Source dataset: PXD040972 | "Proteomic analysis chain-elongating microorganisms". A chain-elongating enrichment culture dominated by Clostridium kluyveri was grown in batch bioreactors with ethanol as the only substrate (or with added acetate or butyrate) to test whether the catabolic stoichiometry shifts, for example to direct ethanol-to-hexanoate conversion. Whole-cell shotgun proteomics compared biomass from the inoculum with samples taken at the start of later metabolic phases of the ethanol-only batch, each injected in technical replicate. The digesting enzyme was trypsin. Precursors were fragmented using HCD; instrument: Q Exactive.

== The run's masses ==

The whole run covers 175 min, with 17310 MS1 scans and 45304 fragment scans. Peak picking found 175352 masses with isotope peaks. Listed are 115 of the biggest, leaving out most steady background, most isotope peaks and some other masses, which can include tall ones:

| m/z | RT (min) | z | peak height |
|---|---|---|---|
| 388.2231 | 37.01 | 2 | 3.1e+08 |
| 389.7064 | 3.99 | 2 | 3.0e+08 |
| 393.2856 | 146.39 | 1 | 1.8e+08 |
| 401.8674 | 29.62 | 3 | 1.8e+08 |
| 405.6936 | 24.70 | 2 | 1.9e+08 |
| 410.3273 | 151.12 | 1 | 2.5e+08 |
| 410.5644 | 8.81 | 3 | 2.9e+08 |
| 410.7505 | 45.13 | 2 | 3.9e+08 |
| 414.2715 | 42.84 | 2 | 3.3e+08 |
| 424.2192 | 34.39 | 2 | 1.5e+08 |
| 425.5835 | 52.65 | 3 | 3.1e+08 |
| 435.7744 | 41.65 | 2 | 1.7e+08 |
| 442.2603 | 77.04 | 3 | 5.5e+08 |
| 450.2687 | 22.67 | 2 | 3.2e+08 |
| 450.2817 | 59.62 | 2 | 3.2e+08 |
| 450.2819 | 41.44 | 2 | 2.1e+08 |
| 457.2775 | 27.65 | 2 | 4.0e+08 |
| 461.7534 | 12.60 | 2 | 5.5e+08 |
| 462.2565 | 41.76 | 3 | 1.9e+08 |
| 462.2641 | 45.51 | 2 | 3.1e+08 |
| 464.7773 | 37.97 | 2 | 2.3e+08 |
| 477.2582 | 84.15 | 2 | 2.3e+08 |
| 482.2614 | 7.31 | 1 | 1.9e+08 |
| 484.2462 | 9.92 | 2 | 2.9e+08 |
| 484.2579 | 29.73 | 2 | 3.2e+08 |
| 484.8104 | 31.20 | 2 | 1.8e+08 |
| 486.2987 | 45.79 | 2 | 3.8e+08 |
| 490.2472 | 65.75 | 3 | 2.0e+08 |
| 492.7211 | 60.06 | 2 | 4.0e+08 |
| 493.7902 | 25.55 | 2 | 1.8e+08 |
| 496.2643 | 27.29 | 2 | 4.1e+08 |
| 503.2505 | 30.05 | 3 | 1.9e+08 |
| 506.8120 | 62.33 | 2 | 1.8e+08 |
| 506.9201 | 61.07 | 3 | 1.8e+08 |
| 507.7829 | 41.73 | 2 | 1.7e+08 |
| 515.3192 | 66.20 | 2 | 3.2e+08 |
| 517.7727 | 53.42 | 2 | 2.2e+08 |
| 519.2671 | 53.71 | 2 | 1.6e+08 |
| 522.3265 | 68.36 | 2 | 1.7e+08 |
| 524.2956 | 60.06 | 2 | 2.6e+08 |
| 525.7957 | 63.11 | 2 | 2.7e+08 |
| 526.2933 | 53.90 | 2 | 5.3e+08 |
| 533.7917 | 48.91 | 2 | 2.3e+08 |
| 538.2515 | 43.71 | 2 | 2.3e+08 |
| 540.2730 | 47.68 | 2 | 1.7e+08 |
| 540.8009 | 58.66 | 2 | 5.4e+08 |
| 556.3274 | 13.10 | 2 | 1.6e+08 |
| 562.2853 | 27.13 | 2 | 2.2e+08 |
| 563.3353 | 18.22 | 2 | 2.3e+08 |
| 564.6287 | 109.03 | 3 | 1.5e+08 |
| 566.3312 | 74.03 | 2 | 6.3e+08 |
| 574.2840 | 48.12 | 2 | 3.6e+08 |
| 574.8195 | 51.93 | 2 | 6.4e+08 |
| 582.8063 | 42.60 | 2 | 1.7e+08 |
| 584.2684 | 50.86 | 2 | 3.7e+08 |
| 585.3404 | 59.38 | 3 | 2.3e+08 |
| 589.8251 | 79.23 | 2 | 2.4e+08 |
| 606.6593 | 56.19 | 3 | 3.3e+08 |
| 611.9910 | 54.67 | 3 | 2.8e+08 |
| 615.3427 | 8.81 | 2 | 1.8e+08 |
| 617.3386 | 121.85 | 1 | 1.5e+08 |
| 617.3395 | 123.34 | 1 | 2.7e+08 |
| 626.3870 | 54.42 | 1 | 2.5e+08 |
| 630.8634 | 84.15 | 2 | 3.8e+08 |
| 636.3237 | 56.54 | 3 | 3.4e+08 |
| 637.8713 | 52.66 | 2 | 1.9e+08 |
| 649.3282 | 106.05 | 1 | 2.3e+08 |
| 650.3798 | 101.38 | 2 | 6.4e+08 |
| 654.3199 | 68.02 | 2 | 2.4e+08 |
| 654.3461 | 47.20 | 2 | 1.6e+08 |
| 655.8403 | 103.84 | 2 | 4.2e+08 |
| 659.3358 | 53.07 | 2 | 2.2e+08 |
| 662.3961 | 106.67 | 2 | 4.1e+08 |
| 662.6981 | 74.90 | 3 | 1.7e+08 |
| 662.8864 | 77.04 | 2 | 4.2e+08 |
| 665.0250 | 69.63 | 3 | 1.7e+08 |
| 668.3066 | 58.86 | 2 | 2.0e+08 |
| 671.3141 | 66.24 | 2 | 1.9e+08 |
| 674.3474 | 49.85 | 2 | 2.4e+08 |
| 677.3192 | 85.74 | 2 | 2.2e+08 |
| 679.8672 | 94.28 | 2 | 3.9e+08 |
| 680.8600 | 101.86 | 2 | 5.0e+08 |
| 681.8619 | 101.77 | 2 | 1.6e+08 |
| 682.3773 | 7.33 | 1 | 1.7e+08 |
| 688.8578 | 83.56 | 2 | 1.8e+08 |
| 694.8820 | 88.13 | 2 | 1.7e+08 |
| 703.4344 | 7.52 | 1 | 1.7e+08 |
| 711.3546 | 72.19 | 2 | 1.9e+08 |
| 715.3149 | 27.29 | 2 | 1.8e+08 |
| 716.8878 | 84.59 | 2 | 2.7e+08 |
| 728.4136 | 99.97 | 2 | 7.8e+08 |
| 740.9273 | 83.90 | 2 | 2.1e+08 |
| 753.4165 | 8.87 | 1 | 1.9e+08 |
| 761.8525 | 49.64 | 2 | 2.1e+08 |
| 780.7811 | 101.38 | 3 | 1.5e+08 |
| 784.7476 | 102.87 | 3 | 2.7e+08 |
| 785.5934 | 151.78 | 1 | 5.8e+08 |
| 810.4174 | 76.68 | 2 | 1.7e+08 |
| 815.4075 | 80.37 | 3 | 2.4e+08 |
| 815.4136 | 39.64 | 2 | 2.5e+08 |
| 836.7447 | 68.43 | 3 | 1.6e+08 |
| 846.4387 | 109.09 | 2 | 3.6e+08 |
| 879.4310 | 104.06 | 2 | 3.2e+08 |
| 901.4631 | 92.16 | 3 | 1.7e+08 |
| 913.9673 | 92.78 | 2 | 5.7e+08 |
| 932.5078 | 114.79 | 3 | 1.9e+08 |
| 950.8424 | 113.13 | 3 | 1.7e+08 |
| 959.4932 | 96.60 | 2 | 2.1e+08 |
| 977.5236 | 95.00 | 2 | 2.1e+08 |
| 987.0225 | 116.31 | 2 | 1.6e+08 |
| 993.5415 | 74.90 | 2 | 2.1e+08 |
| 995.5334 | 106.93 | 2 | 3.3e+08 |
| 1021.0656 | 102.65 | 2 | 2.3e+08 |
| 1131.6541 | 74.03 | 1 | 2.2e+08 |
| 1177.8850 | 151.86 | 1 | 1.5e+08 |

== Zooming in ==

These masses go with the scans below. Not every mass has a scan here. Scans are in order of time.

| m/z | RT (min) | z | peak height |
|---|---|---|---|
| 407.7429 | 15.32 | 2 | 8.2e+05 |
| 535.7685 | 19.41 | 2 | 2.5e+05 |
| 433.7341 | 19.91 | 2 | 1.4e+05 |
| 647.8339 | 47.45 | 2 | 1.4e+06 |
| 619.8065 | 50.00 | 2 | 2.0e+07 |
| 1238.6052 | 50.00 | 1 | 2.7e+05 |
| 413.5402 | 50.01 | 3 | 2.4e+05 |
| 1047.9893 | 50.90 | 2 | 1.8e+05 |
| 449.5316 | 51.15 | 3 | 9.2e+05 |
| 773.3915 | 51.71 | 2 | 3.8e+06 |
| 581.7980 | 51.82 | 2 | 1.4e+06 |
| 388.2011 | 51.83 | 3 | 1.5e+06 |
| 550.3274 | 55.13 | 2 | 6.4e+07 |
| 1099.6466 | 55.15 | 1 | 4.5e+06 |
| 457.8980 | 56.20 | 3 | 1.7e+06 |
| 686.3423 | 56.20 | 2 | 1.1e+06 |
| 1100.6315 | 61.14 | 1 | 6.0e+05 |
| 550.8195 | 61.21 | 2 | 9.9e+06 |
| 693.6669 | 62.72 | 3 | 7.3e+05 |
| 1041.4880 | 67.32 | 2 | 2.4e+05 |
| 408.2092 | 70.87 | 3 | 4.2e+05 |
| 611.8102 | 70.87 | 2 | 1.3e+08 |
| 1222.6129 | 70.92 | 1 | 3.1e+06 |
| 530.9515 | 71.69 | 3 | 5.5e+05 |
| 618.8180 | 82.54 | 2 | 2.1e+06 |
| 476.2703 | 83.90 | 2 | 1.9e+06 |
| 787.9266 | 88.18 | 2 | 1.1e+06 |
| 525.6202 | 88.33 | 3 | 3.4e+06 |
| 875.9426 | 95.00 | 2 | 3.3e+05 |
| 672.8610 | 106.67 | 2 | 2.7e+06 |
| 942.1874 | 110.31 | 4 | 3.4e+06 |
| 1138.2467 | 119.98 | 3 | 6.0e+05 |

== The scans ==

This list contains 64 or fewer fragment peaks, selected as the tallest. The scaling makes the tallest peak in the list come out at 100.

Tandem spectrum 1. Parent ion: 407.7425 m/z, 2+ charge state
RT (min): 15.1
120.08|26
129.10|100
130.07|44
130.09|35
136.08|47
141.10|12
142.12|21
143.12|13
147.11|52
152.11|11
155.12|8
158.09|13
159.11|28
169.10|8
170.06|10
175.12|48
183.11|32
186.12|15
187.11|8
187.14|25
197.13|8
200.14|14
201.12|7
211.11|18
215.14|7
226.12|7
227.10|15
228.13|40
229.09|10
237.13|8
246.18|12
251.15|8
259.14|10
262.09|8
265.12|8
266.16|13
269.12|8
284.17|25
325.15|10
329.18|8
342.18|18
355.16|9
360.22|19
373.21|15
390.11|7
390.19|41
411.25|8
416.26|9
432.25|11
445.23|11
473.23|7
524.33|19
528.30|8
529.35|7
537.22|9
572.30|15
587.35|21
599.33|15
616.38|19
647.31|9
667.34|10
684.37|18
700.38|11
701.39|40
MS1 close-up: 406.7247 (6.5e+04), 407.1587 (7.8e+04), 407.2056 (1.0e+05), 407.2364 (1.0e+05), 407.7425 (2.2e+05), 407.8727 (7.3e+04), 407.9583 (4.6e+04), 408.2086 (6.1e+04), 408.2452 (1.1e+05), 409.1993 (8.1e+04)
What each peak is:
m/z 147.11: y1+
m/z 246.18: y2+
m/z 360.22: y3+
m/z 587.35: y5+
m/z 701.39: y6+
m/z 228.13: b2+
m/z 342.18: b3+
m/z 129.10: y1-H2O+
m/z 130.09: y1-NH3+
m/z 684.37: y6-NH3+
m/z 211.11: b2-NH3+
m/z 325.15: b3-NH3+
m/z 200.14: a2+
Likeliest peptide: LNNLNVK
Match confidence: good

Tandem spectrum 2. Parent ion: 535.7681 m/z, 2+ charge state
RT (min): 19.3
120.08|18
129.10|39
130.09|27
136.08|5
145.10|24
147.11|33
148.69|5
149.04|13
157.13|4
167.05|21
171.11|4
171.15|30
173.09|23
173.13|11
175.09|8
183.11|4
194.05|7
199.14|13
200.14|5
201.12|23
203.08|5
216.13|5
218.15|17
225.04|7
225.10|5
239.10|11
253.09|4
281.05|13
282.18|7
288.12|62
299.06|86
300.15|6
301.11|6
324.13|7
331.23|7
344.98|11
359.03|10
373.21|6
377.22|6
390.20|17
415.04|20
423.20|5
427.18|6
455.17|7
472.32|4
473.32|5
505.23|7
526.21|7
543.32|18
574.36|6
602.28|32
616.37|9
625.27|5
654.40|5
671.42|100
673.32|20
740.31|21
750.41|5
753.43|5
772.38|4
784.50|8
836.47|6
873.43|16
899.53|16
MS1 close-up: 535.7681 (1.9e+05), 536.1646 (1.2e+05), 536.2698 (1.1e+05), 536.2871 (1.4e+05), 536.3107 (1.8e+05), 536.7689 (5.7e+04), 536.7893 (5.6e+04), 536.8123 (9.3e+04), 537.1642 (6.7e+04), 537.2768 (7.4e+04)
What each peak is:
m/z 147.11: y1+
m/z 218.15: y2+
m/z 331.23: y3+
m/z 616.37: y6+
m/z 753.43: y7+
m/z 377.22: y7++
m/z 203.08: b2+
m/z 455.17: b4+
m/z 526.21: b5+
m/z 625.27: b6+
m/z 740.31: b7+
m/z 129.10: y1-H2O+
m/z 130.09: y1-NH3+
m/z 200.14: y2-H2O+
m/z 201.12: y2-NH3+
m/z 175.09: a2+
m/z 427.18: a4+
Likeliest peptide: MADHAVDIAK
Match confidence: firm
Apparently also in the isolation window: VVTVAPDGGEK, 2+, precursor 536.29. Ions: b2+ 199.14, y4+ 390.20, y5+ 505.23, y6+ 602.28, y7+ 673.32, y8+ 772.38, y9+ 873.43

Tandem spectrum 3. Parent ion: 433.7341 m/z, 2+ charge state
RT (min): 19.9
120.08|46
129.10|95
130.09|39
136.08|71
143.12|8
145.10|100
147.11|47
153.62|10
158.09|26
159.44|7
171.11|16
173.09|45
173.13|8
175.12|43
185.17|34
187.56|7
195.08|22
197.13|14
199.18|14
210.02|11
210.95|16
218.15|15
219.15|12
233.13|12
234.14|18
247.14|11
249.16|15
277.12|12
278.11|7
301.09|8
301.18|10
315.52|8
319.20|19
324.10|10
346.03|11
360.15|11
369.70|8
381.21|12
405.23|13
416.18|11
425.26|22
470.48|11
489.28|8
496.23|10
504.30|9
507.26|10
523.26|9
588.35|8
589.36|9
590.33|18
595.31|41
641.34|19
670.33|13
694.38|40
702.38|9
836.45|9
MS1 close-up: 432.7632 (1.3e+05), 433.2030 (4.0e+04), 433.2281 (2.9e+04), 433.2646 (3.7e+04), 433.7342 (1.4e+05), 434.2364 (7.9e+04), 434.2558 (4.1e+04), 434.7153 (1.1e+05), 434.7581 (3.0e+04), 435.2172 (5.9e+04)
What each peak is:
m/z 147.11: y1+
m/z 218.15: y2+
m/z 319.20: y3+
m/z 595.31: y5+
m/z 694.38: y6+
m/z 173.09: b2+
m/z 129.10: y1-H2O+
m/z 130.09: y1-NH3+
m/z 301.18: y3-H2O+
m/z 145.10: a2+
m/z 120.08: F immonium
Likeliest peptide: TAVFETAK
Match confidence: good

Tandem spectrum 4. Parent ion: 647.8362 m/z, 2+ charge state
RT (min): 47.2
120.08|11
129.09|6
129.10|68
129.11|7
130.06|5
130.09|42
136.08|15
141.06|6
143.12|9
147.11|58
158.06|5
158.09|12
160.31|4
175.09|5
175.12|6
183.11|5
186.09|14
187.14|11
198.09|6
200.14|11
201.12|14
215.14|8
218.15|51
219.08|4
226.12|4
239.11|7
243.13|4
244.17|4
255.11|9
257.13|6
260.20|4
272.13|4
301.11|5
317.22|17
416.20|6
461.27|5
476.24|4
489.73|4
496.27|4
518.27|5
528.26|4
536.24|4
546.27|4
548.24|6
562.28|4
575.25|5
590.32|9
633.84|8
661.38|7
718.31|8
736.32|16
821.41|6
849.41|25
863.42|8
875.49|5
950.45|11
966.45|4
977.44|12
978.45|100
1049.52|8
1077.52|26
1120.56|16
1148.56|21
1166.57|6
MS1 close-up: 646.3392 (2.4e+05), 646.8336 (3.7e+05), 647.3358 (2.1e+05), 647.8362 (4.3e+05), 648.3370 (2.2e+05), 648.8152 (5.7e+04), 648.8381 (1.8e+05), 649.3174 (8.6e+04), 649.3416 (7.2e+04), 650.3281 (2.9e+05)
What each peak is:
m/z 147.11: y1+
m/z 218.15: y2+
m/z 317.22: y3+
m/z 590.32: y10++
m/z 272.13: b2+
m/z 548.24: b4+
m/z 736.32: b6+
m/z 849.41: b7+
m/z 978.45: b8+
m/z 489.73: b8++
m/z 1077.52: b9+
m/z 1148.56: b10+
m/z 129.10: y1-H2O+
m/z 130.09: y1-NH3+
m/z 200.14: y2-H2O+
m/z 201.12: y2-NH3+
m/z 255.11: b2-NH3+
m/z 718.31: b6-H2O+
m/z 416.20: b7-H2O++
m/z 821.41: a7+
m/z 1049.52: a9+
m/z 1120.56: a10+
m/z 215.14: internal-LE-CO
m/z 243.13: internal-LE
m/z 120.08: F immonium
Likeliest peptide: DRFETSLEVAK
Match confidence: firm

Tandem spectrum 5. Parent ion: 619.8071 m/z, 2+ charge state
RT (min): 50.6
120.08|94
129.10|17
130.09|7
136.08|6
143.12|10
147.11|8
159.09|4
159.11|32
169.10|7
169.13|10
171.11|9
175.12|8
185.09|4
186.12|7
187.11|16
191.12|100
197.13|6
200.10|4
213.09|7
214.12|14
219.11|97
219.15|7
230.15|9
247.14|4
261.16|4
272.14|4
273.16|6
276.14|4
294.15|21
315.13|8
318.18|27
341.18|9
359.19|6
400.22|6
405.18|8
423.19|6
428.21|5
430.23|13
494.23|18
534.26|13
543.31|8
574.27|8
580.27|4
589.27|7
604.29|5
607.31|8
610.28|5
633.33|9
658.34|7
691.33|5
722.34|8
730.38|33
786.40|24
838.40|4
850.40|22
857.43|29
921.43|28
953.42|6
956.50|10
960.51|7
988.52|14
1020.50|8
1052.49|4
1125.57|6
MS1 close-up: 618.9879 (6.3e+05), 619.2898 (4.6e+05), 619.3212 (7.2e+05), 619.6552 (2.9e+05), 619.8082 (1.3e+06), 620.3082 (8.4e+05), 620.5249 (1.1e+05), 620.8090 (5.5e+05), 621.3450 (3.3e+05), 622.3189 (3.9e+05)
What each peak is:
m/z 147.11: y1+
m/z 294.15: y2+
m/z 423.19: y3+
m/z 494.23: y4+
m/z 607.31: y5+
m/z 722.34: y6+
m/z 850.40: y8+
m/z 921.43: y9+
m/z 1020.50: y10+
m/z 219.11: b2+
m/z 318.18: b3+
m/z 129.10: y1-H2O+
m/z 130.09: y1-NH3+
m/z 230.15: y2-CH4SO+
m/z 276.14: y2-H2O+
m/z 359.19: y3-CH4SO+
m/z 405.18: y3-H2O+
m/z 430.23: y4-CH4SO+
m/z 543.31: y5-CH4SO+
m/z 658.34: y6-CH4SO+
m/z 786.40: y8-CH4SO+
m/z 857.43: y9-CH4SO+
m/z 956.50: y10-CH4SO+
m/z 191.12: a2+
m/z 143.12: internal-VA-CO
m/z 171.11: internal-VA
m/z 200.10: internal-AGA
m/z 219.15: internal-FV-CO
m/z 247.14: internal-FV
m/z 315.13: internal-AGAD
m/z 120.08: F immonium
Likeliest peptide: AFVAGADIAEM[Oxidation]K
Match confidence: firm

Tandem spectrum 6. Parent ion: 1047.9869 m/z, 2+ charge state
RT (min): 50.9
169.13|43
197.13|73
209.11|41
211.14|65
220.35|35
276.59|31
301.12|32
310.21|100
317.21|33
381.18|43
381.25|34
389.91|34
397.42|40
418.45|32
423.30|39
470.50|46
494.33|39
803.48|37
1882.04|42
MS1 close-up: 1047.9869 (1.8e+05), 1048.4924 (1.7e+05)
What each peak is:
m/z 381.18: y3+
m/z 211.14: b2+
m/z 310.21: b3+
m/z 423.30: b4+
m/z 494.33: b5+
m/z 381.25: internal-PVIA
Likeliest peptide: IPVIAGTGNNC[Carbamidomethyl]TQSSVDM[Oxidation]SK
Match confidence: good

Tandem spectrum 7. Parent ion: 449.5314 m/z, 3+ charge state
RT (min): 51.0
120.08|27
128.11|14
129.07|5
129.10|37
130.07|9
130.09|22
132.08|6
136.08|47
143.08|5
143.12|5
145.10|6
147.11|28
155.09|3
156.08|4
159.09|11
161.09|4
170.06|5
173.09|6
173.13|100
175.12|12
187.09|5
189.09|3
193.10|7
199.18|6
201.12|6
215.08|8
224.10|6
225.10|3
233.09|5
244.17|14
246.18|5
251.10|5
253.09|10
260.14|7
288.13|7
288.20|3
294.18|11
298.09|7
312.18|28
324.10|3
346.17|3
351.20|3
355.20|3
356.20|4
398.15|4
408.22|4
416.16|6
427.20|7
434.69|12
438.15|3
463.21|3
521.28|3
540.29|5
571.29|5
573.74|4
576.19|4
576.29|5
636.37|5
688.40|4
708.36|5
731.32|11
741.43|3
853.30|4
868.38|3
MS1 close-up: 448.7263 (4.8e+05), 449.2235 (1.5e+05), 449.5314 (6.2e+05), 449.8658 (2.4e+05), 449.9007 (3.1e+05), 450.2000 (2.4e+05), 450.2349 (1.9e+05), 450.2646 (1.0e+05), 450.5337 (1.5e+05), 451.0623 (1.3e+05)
What each peak is:
m/z 147.11: y1+
m/z 294.18: y2+
m/z 408.22: y3+
m/z 571.29: y4+
m/z 731.32: y5+
m/z 868.38: y6+
m/z 434.69: y6++
m/z 573.74: y8++
m/z 201.12: b2+
m/z 129.10: y1-H2O+
m/z 130.09: y1-NH3+
m/z 346.17: b3-H2O+
m/z 173.13: a2+
m/z 253.09: internal-DH
m/z 298.09: internal-HC[Carbamidomethyl]
m/z 324.10: internal-C[Carbamidomethyl]Y
m/z 416.16: internal-YDH
m/z 438.15: internal-C[Carbamidomethyl]YN
m/z 120.08: F immonium
m/z 136.08: Y immonium
Likeliest peptide: SIYDHC[Carbamidomethyl]YNFK
Match confidence: firm

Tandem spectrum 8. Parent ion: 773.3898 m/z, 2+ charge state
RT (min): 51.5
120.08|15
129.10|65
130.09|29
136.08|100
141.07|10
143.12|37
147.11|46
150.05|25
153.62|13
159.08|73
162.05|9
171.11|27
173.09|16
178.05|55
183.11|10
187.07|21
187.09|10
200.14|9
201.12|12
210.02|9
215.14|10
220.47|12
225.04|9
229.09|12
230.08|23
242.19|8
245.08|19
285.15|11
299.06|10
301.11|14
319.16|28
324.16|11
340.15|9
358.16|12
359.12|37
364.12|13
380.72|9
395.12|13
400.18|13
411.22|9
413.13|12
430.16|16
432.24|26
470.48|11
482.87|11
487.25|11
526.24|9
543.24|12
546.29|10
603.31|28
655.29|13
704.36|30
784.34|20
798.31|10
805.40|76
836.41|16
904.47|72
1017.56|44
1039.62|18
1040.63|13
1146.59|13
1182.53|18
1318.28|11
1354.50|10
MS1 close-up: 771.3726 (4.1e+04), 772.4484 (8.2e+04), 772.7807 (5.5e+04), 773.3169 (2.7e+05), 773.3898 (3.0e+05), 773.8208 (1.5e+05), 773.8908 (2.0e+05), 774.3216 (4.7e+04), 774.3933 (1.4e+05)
What each peak is:
m/z 147.11: y1+
m/z 319.16: y3+
m/z 432.24: y4+
m/z 546.29: y5+
m/z 603.31: y6+
m/z 704.36: y7+
m/z 805.40: y8+
m/z 904.47: y9+
m/z 1017.56: y10+
m/z 1146.59: y11+
m/z 171.11: b2+
m/z 285.15: b3+
m/z 400.18: b4+
m/z 129.10: y1-H2O+
m/z 130.09: y1-NH3+
m/z 143.12: a2+
m/z 340.15: internal-DEL-H2O
m/z 358.16: internal-DEL
m/z 359.12: internal-NDE
m/z 430.16: internal-ANDE
Likeliest peptide: VANDELVTTGNLGDK
Match confidence: firm

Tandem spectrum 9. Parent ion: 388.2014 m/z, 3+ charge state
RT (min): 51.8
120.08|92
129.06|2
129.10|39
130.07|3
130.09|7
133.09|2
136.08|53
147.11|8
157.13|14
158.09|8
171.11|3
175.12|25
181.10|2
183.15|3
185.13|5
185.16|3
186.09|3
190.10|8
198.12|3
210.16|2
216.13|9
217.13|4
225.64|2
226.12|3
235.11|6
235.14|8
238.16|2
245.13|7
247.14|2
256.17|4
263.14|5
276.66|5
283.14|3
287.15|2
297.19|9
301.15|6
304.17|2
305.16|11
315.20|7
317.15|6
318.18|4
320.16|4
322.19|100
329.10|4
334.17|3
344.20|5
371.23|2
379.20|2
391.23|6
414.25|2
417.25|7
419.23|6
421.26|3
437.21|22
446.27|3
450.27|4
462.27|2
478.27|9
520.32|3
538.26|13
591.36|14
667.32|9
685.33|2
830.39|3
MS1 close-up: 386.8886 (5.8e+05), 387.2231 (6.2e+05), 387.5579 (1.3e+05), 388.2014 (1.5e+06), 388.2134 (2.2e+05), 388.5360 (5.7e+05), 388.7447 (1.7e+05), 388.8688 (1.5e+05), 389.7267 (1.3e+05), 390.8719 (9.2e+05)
What each peak is:
m/z 175.12: y1+
m/z 322.19: y2+
m/z 437.21: y3+
m/z 538.26: y4+
m/z 685.33: y5+
m/z 216.13: b2+
m/z 315.20: b3+
m/z 478.27: b4+
m/z 158.09: y1-NH3+
m/z 305.16: y2-NH3+
m/z 667.32: y5-H2O+
m/z 830.39: y6-H2O+
m/z 198.12: b2-H2O+
m/z 297.19: b3-H2O+
m/z 450.27: a4+
m/z 235.14: internal-VY-CO
m/z 263.14: internal-VY
m/z 391.23: internal-KVY
m/z 120.08: F immonium
m/z 136.08: Y immonium
Likeliest peptide: SKVYFTDFR
Match confidence: firm

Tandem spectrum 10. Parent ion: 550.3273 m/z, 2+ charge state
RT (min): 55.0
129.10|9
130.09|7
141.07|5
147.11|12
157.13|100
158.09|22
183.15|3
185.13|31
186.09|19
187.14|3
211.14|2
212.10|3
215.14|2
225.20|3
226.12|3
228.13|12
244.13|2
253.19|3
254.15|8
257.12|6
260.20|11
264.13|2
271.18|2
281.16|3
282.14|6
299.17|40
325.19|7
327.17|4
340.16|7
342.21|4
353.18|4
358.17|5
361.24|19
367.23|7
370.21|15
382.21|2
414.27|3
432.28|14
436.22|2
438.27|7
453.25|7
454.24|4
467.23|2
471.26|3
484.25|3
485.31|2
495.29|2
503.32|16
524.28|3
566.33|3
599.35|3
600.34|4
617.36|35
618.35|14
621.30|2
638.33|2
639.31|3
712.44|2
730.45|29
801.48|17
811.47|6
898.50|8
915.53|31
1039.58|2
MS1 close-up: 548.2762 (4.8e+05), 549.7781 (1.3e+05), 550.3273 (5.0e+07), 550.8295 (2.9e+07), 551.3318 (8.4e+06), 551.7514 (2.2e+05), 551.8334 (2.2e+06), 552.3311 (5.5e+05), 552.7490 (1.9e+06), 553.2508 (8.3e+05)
What each peak is:
m/z 147.11: y1+
m/z 260.20: y2+
m/z 361.24: y3+
m/z 432.28: y4+
m/z 503.32: y5+
m/z 617.36: y6+
m/z 730.45: y7+
m/z 801.48: y8+
m/z 915.53: y9+
m/z 185.13: b2+
m/z 299.17: b3+
m/z 370.21: b4+
m/z 129.10: y1-H2O+
m/z 130.09: y1-NH3+
m/z 414.27: y4-H2O+
m/z 485.31: y5-H2O+
m/z 599.35: y6-H2O+
m/z 600.34: y6-NH3+
m/z 712.44: y7-H2O+
m/z 898.50: y9-NH3+
m/z 281.16: b3-H2O+
m/z 282.14: b3-NH3+
m/z 353.18: b4-NH3+
m/z 157.13: a2+
m/z 271.18: a3+
m/z 342.21: a4+
m/z 158.09: internal-NA-CO
m/z 186.09: internal-NA
m/z 187.14: internal-TL-CO
m/z 215.14: internal-TL
m/z 226.12: internal-AAT-H2O
m/z 228.13: internal-LN
m/z 244.13: internal-AAT
m/z 257.12: internal-NAA
m/z 358.17: internal-NAAT
Likeliest peptide: ALNALNAATLK
Match confidence: firm

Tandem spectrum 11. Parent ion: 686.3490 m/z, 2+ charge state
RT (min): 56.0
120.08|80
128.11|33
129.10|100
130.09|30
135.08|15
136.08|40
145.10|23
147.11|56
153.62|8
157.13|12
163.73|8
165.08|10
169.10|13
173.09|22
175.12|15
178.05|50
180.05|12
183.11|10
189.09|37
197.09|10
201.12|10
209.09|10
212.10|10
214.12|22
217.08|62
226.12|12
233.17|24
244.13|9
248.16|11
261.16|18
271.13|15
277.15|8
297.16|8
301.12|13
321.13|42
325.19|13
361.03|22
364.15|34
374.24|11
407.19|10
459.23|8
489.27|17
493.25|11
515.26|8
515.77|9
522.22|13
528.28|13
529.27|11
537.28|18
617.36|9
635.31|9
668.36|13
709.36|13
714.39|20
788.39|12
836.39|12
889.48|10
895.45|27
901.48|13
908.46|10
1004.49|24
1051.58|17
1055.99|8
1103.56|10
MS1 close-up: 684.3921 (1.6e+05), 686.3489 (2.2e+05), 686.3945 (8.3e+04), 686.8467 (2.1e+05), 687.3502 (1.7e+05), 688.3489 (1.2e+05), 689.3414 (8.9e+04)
What each peak is:
m/z 147.11: y1+
m/z 261.16: y2+
m/z 374.24: y3+
m/z 489.27: y4+
m/z 617.36: y5+
m/z 895.45: y7+
m/z 217.08: b2+
m/z 364.15: b3+
m/z 129.10: y1-H2O+
m/z 130.09: y1-NH3+
m/z 244.13: y2-NH3+
m/z 459.23: b4-H2O+
m/z 189.09: a2+
m/z 407.19: internal-DYK
m/z 522.22: internal-DYKD
m/z 120.08: F immonium
m/z 136.08: Y immonium
Likeliest peptide: SEFIDYKDINK
Match confidence: good

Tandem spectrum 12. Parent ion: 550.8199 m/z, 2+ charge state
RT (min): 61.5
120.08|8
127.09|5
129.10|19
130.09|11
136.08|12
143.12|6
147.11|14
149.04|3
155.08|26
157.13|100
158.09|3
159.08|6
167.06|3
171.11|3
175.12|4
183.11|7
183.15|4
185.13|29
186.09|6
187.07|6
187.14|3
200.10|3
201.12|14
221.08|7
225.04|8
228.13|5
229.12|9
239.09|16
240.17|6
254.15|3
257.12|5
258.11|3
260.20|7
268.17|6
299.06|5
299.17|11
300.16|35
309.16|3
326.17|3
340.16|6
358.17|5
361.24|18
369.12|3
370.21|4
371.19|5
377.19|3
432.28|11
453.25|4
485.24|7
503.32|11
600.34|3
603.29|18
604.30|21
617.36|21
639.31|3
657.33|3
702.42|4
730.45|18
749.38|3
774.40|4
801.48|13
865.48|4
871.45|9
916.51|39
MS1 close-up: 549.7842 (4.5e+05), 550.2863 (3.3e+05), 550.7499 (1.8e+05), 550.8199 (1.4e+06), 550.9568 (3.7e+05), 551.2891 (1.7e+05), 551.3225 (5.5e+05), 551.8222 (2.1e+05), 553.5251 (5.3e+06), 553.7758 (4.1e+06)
Relative to scan 10, this peptide measures about 0.99 Da heavier. Recurring here: scan 10's y1+, y2+, y3+, y4+, y5+, y6+, y7+ and y8+. Moved by the same mass: that scan's b3+ to 300.16, b4+ to 371.19, y9+ to 916.51.
What each peak is:
m/z 147.11: y1+
m/z 260.20: y2+
m/z 361.24: y3+
m/z 432.28: y4+
m/z 503.32: y5+
m/z 617.36: y6+
m/z 730.45: y7+
m/z 801.48: y8+
m/z 916.51: y9+
m/z 185.13: b2+
m/z 300.16: b3+
m/z 371.19: b4+
m/z 129.10: y1-H2O+
m/z 130.09: y1-NH3+
m/z 600.34: y6-NH3+
m/z 157.13: a2+
m/z 158.09: internal-NA-CO
m/z 159.08: internal-N[Deamidated]A-CO
m/z 186.09: internal-NA
m/z 187.07: internal-N[Deamidated]A
m/z 201.12: internal-LN[Deamidated]-CO
m/z 228.13: internal-LN
m/z 229.12: internal-LN[Deamidated]
m/z 257.12: internal-NAA
m/z 299.17: internal-ALN
m/z 358.17: internal-NAAT
m/z 370.21: internal-ALNA
Likeliest peptide: ALN[Deamidated]ALNAATLK
Match confidence: firm

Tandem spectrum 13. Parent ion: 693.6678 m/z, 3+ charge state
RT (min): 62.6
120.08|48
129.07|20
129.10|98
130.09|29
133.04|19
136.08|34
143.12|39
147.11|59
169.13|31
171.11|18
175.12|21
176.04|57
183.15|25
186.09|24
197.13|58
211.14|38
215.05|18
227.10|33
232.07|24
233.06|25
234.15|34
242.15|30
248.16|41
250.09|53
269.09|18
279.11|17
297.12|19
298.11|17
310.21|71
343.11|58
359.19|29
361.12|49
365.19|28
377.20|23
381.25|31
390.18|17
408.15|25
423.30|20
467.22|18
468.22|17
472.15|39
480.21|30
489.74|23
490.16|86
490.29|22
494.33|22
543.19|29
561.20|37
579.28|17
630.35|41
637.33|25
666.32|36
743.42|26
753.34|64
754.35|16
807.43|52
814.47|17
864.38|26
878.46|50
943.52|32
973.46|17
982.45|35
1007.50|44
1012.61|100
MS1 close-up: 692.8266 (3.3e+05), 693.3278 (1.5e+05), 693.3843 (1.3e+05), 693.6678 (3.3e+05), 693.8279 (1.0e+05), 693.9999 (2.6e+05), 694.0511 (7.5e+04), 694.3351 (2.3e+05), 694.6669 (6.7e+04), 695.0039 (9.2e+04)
Compared with scan 6, the neutral mass is about 15.98 Da lighter. The peaks in common include scan 6's b2+, b3+, b4+ and b5+.
What each peak is:
m/z 147.11: y1+
m/z 234.15: y2+
m/z 365.19: y3+
m/z 480.21: y4+
m/z 579.28: y5+
m/z 666.32: y6+
m/z 753.34: y7+
m/z 982.45: y9+
m/z 211.14: b2+
m/z 310.21: b3+
m/z 423.30: b4+
m/z 494.33: b5+
m/z 129.10: y1-H2O+
m/z 130.09: y1-NH3+
m/z 864.38: y8-NH3+
m/z 183.15: a2+
m/z 242.15: internal-IAG
m/z 381.25: internal-PVIA
m/z 133.04: C(cam) immonium
Likeliest peptide: IPVIAGTGNNC[Carbamidomethyl]TQSSVDMSK
Match confidence: firm

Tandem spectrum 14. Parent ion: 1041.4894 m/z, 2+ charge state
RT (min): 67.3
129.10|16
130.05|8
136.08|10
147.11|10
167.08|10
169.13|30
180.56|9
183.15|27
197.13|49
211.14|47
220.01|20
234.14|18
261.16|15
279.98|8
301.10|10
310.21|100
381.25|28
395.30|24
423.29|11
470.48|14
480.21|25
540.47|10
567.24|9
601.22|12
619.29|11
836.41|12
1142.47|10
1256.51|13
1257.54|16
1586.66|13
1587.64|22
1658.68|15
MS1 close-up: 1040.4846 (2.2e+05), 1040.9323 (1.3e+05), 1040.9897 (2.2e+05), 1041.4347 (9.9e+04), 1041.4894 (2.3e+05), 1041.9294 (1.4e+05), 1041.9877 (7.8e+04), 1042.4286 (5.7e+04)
What each peak is:
m/z 147.11: y1+
m/z 234.14: y2+
m/z 480.21: y4+
m/z 1142.47: y10+
m/z 1256.51: y11+
m/z 1586.66: y15+
m/z 211.14: b2+
m/z 310.21: b3+
m/z 423.29: b4+
m/z 129.10: y1-H2O+
m/z 183.15: a2+
m/z 395.30: a4+
m/z 169.13: internal-PV-CO
m/z 197.13: internal-PV
m/z 381.25: internal-PVIA
Likeliest peptide: IPVIAGTGN[Deamidated]NC[Carbamidomethyl]TQSSVDMSK selected as M+2
Match confidence: fair
Runners-up: IPVIAGTGNN[Deamidated]C[Carbamidomethyl]TQSSVDMSK selected as M+2 (speculative)

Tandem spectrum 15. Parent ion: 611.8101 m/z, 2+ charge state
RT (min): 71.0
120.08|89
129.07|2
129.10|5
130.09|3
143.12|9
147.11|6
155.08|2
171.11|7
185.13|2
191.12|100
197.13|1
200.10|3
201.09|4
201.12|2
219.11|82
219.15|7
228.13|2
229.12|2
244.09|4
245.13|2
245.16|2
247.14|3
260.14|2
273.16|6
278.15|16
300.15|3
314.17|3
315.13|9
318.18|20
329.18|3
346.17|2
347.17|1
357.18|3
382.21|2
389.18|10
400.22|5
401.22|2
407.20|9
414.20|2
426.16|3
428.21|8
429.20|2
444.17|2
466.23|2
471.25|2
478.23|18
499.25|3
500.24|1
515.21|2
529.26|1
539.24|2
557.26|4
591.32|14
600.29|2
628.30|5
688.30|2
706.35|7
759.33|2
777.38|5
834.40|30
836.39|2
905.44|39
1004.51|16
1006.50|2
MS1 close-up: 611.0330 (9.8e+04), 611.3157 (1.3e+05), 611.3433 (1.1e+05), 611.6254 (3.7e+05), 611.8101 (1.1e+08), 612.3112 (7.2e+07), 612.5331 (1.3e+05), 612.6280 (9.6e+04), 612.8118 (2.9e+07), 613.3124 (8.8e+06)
Relative to scan 5, the neutral mass is about 15.99 Da lighter. Recurring here: that scan's b2+, b3+ and y1+. Moved by the same mass: that scan's y2+ to 278.15, y3+ to 407.20, y4+ to 478.23, y5+ to 591.32, y6+ to 706.35.
What each peak is:
m/z 147.11: y1+
m/z 278.15: y2+
m/z 407.20: y3+
m/z 478.23: y4+
m/z 591.32: y5+
m/z 706.35: y6+
m/z 777.38: y7+
m/z 834.40: y8+
m/z 905.44: y9+
m/z 1004.51: y10+
m/z 219.11: b2+
m/z 318.18: b3+
m/z 129.10: y1-H2O+
m/z 130.09: y1-NH3+
m/z 260.14: y2-H2O+
m/z 389.18: y3-H2O+
m/z 191.12: a2+
m/z 129.07: internal-AG
m/z 143.12: internal-VA-CO
m/z 171.11: internal-VA
m/z 185.13: internal-IA
m/z 200.10: internal-AGA
m/z 201.09: internal-AE
m/z 201.12: internal-DI-CO
m/z 219.15: internal-FV-CO
m/z 228.13: internal-VAG
m/z 229.12: internal-DI
m/z 244.09: internal-GAD
m/z 247.14: internal-FV
m/z 300.15: internal-ADI
m/z 314.17: internal-IAE
m/z 315.13: internal-AGAD
m/z 357.18: internal-GADI
m/z 429.20: internal-DIAE
m/z 120.08: F immonium
Likeliest peptide: AFVAGADIAEMK
Match confidence: firm

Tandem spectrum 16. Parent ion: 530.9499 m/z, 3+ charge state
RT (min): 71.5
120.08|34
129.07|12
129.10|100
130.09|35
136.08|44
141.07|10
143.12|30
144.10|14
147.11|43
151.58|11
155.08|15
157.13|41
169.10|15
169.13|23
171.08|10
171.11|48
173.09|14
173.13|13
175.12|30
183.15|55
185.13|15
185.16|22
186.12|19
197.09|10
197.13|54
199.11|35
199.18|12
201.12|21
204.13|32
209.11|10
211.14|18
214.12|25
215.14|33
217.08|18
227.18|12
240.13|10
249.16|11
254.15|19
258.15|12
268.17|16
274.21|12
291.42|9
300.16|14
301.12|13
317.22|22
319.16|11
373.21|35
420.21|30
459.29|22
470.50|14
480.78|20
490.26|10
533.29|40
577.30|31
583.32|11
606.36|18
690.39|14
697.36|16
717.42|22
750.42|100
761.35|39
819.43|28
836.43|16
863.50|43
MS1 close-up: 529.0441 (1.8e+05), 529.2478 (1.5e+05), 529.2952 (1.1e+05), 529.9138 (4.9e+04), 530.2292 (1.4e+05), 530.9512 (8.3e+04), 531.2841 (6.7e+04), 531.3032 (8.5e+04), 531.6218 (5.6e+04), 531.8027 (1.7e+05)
What each peak is:
m/z 147.11: y1+
m/z 204.13: y2+
m/z 319.16: y3+
m/z 420.21: y4+
m/z 533.29: y5+
m/z 717.42: y7+
m/z 258.15: b2+
m/z 761.35: b6+
m/z 129.10: y1-H2O+
m/z 130.09: y1-NH3+
m/z 186.12: y2-H2O+
m/z 240.13: b2-H2O+
m/z 697.36: b6-CH4SO+
Likeliest peptide: KEM[Oxidation]LQDIAILTDGK
Match confidence: firm

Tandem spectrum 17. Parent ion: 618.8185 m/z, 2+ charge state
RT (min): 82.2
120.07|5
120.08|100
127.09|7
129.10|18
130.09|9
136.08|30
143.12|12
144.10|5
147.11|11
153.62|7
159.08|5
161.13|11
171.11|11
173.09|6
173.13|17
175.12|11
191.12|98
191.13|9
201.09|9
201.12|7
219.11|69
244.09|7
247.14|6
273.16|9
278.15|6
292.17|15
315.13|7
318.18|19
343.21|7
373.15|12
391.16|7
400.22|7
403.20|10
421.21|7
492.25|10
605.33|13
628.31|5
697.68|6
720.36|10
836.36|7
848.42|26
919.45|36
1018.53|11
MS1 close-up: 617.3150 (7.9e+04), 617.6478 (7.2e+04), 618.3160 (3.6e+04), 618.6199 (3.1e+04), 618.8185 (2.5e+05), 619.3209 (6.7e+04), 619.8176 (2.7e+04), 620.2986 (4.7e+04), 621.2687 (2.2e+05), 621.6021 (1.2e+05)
Compared with scan 15, the neutral mass is about 14.02 Da heavier. Recurring here: that scan's b2+, b3+, y1+ and y2+. Moved by the same mass: scan 15's y3+ to 421.21, y4+ to 492.25, y5+ to 605.33, y6+ to 720.36, y8+ to 848.42.
What each peak is:
m/z 147.11: y1+
m/z 278.15: y2+
m/z 421.21: y3+
m/z 492.25: y4+
m/z 605.33: y5+
m/z 720.36: y6+
m/z 848.42: y8+
m/z 919.45: y9+
m/z 1018.53: y10+
m/z 219.11: b2+
m/z 318.18: b3+
m/z 129.10: y1-H2O+
m/z 130.09: y1-NH3+
m/z 403.20: y3-H2O+
m/z 191.12: a2+
m/z 143.12: internal-VA-CO
m/z 171.11: internal-VA
m/z 244.09: internal-GAD
m/z 247.14: internal-FV
m/z 315.13: internal-AGAD
m/z 120.08: F immonium
Likeliest peptide: AFVAGADIAE[Methyl]MK
Match confidence: fair
Runners-up: AFVAGADIAEMK[Methyl] (speculative)

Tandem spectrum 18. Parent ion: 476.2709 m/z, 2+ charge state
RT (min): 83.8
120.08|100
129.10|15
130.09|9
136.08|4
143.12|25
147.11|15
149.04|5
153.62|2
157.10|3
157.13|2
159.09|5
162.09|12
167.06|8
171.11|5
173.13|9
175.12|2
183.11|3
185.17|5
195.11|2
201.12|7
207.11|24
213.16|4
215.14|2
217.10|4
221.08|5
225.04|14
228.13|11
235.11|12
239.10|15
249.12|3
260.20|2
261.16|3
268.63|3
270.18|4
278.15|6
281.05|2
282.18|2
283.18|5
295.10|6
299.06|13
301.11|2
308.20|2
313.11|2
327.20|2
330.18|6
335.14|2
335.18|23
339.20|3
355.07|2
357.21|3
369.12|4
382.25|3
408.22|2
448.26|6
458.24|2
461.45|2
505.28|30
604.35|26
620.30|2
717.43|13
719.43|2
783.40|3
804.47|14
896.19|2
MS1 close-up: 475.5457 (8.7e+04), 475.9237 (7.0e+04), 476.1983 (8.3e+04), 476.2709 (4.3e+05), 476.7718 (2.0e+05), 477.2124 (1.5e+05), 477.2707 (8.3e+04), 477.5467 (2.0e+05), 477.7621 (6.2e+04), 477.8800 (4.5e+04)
What each peak is:
m/z 147.11: y1+
m/z 278.15: y2+
m/z 335.18: y3+
m/z 448.26: y4+
m/z 505.28: y5+
m/z 604.35: y6+
m/z 717.43: y7+
m/z 804.47: y8+
m/z 235.11: b2+
m/z 129.10: y1-H2O+
m/z 130.09: y1-NH3+
m/z 217.10: b2-H2O+
m/z 330.18: b3-H2O+
m/z 207.11: a2+
m/z 143.12: internal-GI-CO
m/z 157.10: internal-VG
m/z 171.11: internal-GI
m/z 173.13: internal-SI-CO
m/z 183.11: internal-SI-H2O
m/z 185.17: internal-IV-CO
m/z 201.12: internal-SI
m/z 213.16: internal-IV
m/z 228.13: internal-GIG
m/z 270.18: internal-IVG
m/z 327.20: internal-VGIG
m/z 357.21: internal-SIVG
m/z 120.08: F immonium
Likeliest peptide: FSIVGIGMK
Match confidence: firm

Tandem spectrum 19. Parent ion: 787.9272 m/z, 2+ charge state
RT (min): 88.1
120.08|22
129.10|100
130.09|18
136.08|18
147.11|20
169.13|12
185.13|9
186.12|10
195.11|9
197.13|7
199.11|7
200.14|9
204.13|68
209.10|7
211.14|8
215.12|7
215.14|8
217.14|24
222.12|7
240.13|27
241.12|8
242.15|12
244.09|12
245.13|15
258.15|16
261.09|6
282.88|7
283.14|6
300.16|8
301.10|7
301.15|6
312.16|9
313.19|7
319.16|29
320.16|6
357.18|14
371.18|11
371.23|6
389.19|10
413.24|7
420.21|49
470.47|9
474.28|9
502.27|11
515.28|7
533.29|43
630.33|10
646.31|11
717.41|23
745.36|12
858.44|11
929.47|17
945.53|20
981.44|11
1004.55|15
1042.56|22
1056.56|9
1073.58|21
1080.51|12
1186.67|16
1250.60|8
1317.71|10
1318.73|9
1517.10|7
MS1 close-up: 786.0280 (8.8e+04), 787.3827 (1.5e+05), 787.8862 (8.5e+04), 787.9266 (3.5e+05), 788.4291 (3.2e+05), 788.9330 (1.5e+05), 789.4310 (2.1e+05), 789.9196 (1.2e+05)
Compared with scan 16, this peptide measures about 15.99 Da lighter. Shared peaks include scan 16's b2+, y1+, y2+, y3+, y4+, y5+ and y7+. Shifted by that mass: that scan's b6+ to 745.36.
What each peak is:
m/z 147.11: y1+
m/z 204.13: y2+
m/z 319.16: y3+
m/z 420.21: y4+
m/z 533.29: y5+
m/z 717.41: y7+
m/z 945.53: y9+
m/z 1073.58: y10+
m/z 1186.67: y11+
m/z 1317.71: y12+
m/z 258.15: b2+
m/z 389.19: b3+
m/z 502.27: b4+
m/z 630.33: b5+
m/z 745.36: b6+
m/z 858.44: b7+
m/z 929.47: b8+
m/z 1042.56: b9+
m/z 129.10: y1-H2O+
m/z 130.09: y1-NH3+
m/z 186.12: y2-H2O+
m/z 301.15: y3-H2O+
m/z 515.28: y5-H2O+
m/z 1056.56: y10-NH3+
m/z 240.13: b2-H2O+
m/z 241.12: b2-NH3+
m/z 371.18: b3-H2O+
m/z 474.28: a4+
m/z 185.13: internal-IA
m/z 197.13: internal-LT-H2O
m/z 215.14: internal-LT
m/z 217.14: internal-ML-CO
m/z 242.15: internal-LQ
m/z 244.09: internal-QD
m/z 245.13: internal-ML
m/z 261.09: internal-EM
m/z 300.16: internal-DIA
m/z 357.18: internal-LQD
m/z 413.24: internal-DIAI
Likeliest peptide: KEMLQDIAILTDGK
Match confidence: firm

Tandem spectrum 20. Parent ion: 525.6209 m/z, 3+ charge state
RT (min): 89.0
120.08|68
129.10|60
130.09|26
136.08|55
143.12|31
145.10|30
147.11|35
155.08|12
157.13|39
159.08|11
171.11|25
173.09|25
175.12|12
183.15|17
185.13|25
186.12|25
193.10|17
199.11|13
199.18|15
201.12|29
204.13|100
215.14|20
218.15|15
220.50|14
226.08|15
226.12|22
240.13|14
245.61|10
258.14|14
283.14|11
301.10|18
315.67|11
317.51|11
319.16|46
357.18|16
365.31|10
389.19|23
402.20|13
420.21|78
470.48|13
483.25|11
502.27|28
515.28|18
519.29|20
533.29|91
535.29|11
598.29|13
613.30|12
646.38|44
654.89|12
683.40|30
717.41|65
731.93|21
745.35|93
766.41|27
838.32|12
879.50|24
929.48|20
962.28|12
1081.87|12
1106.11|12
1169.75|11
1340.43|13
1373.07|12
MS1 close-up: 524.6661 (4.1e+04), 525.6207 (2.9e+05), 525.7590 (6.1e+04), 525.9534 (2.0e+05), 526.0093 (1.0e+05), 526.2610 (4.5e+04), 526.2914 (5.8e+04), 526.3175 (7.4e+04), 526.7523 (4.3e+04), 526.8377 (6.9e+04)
Same neutral mass as scan 19, at another charge. Shared peaks include scan 19's b6+, b8+, y1+, y2+, y3+, y4+, y5+ and y7+.
What each peak is:
m/z 147.11: y1+
m/z 204.13: y2+
m/z 319.16: y3+
m/z 420.21: y4+
m/z 533.29: y5+
m/z 646.38: y6+
m/z 717.41: y7+
m/z 258.14: b2+
m/z 389.19: b3+
m/z 502.27: b4+
m/z 315.67: b5++
m/z 745.35: b6+
m/z 929.48: b8+
m/z 129.10: y1-H2O+
m/z 130.09: y1-NH3+
m/z 186.12: y2-H2O+
m/z 402.20: y4-H2O+
m/z 515.28: y5-H2O+
m/z 240.13: b2-H2O+
m/z 613.30: b5-NH3+
m/z 157.13: internal-IA-CO
m/z 185.13: internal-IA
m/z 215.14: internal-LT
m/z 357.18: internal-LQD
Likeliest peptide: KEMLQDIAILTDGK
Match confidence: firm

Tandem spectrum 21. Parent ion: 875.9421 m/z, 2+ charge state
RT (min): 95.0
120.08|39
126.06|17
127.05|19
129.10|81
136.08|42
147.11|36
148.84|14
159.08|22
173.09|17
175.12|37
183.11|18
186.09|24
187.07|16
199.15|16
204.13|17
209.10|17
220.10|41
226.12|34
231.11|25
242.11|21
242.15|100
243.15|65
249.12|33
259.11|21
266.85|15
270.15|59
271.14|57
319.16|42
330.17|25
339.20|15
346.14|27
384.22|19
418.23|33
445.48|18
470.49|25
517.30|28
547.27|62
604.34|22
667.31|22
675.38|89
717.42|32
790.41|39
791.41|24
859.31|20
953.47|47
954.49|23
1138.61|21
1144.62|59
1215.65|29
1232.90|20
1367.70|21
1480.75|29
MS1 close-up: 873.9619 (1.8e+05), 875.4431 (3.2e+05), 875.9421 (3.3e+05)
What each peak is:
m/z 147.11: y1+
m/z 204.13: y2+
m/z 319.16: y3+
m/z 418.23: y4+
m/z 517.30: y5+
m/z 717.42: y7+
m/z 1144.62: y12+
m/z 1215.65: y13+
m/z 129.10: y1-H2O+
m/z 259.11: b2-H2O+
m/z 346.14: b3-H2O+
m/z 249.12: a2+
m/z 186.09: internal-AGG
m/z 120.08: F immonium
Likeliest peptide: EFSATAGGEAITVVVN[Deamidated]GK
Match confidence: good

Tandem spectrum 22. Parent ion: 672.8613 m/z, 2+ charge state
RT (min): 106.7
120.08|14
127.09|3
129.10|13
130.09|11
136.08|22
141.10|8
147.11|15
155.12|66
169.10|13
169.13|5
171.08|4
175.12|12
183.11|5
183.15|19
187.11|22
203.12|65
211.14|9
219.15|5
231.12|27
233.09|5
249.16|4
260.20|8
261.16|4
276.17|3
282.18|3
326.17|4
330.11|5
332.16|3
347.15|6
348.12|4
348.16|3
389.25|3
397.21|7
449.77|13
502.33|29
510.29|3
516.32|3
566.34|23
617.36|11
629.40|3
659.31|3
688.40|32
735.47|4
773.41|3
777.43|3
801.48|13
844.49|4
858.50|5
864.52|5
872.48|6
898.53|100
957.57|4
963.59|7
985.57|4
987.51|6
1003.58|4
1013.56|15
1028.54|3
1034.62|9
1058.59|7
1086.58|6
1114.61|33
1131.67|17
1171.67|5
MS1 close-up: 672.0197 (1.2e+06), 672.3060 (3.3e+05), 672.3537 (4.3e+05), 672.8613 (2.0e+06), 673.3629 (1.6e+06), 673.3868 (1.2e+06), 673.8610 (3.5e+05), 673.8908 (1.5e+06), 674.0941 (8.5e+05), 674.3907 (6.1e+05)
What each peak is:
m/z 175.12: y1+
m/z 276.17: y2+
m/z 389.25: y3+
m/z 502.33: y4+
m/z 617.36: y5+
m/z 688.40: y6+
m/z 801.48: y7+
m/z 898.53: y8+
m/z 449.77: y8++
m/z 1013.56: y9+
m/z 1114.61: y10+
m/z 231.12: b2+
m/z 332.16: b3+
m/z 203.12: a2+
m/z 183.15: internal-PI-CO
m/z 211.14: internal-PI
m/z 233.09: internal-MT
m/z 282.18: internal-PIA
m/z 326.17: internal-DPI
m/z 397.21: internal-DPIA
m/z 510.29: internal-PIADL
Likeliest peptide: VMTDPIADLLTR
Match confidence: firm

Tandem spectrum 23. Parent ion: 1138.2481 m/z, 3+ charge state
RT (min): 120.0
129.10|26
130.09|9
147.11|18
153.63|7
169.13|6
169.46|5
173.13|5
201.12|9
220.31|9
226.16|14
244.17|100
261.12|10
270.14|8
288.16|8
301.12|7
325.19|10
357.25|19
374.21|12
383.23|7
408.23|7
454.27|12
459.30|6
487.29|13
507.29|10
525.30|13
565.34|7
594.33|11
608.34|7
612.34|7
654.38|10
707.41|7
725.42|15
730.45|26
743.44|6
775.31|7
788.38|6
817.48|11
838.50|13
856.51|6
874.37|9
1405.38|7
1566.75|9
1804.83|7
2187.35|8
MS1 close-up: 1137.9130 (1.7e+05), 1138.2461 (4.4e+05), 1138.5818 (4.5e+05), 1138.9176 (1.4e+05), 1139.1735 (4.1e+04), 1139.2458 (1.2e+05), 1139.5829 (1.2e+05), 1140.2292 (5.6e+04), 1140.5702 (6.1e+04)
What each peak is: nothing assigned
Likeliest peptide: unknown

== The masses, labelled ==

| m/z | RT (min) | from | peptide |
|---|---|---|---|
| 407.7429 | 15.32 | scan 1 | LNNLNVK |
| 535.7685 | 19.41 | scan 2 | MADHAVDIAK |
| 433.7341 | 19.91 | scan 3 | TAVFETAK |
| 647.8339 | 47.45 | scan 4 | DRFETSLEVAK |
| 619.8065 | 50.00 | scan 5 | AFVAGADIAEM[Oxidation]K |
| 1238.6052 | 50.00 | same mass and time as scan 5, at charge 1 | AFVAGADIAEM[Oxidation]K |
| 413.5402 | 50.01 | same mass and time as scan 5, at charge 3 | AFVAGADIAEM[Oxidation]K |
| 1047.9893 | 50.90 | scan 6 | IPVIAGTGNNC[Carbamidomethyl]TQSSVDM[Oxidation]SK |
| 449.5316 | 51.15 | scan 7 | SIYDHC[Carbamidomethyl]YNFK |
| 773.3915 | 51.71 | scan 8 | VANDELVTTGNLGDK |
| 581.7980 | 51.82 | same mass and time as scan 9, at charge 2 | SKVYFTDFR |
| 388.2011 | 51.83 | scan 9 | SKVYFTDFR |
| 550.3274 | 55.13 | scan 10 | ALNALNAATLK |
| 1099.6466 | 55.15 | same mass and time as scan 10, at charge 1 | ALNALNAATLK |
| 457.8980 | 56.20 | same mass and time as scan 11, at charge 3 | SEFIDYKDINK |
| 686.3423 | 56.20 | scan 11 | SEFIDYKDINK |
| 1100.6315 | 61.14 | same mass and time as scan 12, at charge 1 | ALN[Deamidated]ALNAATLK |
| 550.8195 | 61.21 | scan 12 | ALN[Deamidated]ALNAATLK |
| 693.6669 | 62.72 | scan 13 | IPVIAGTGNNC[Carbamidomethyl]TQSSVDMSK |
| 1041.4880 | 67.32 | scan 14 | IPVIAGTGN[Deamidated]NC[Carbamidomethyl]TQSSVDMSK selected as M+2 (uncertain) |
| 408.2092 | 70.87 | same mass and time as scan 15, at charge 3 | AFVAGADIAEMK |
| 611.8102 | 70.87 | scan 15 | AFVAGADIAEMK |
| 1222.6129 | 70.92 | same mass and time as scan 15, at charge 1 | AFVAGADIAEMK |
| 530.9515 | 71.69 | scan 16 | KEM[Oxidation]LQDIAILTDGK |
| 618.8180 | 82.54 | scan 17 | AFVAGADIAE[Methyl]MK (site uncertain) |
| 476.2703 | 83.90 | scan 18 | FSIVGIGMK |
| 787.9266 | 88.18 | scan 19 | KEMLQDIAILTDGK |
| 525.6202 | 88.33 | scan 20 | KEMLQDIAILTDGK |
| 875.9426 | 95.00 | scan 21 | EFSATAGGEAITVVVN[Deamidated]GK |
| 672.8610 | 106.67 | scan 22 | VMTDPIADLLTR |
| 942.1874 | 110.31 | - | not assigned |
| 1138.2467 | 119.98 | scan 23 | not assigned |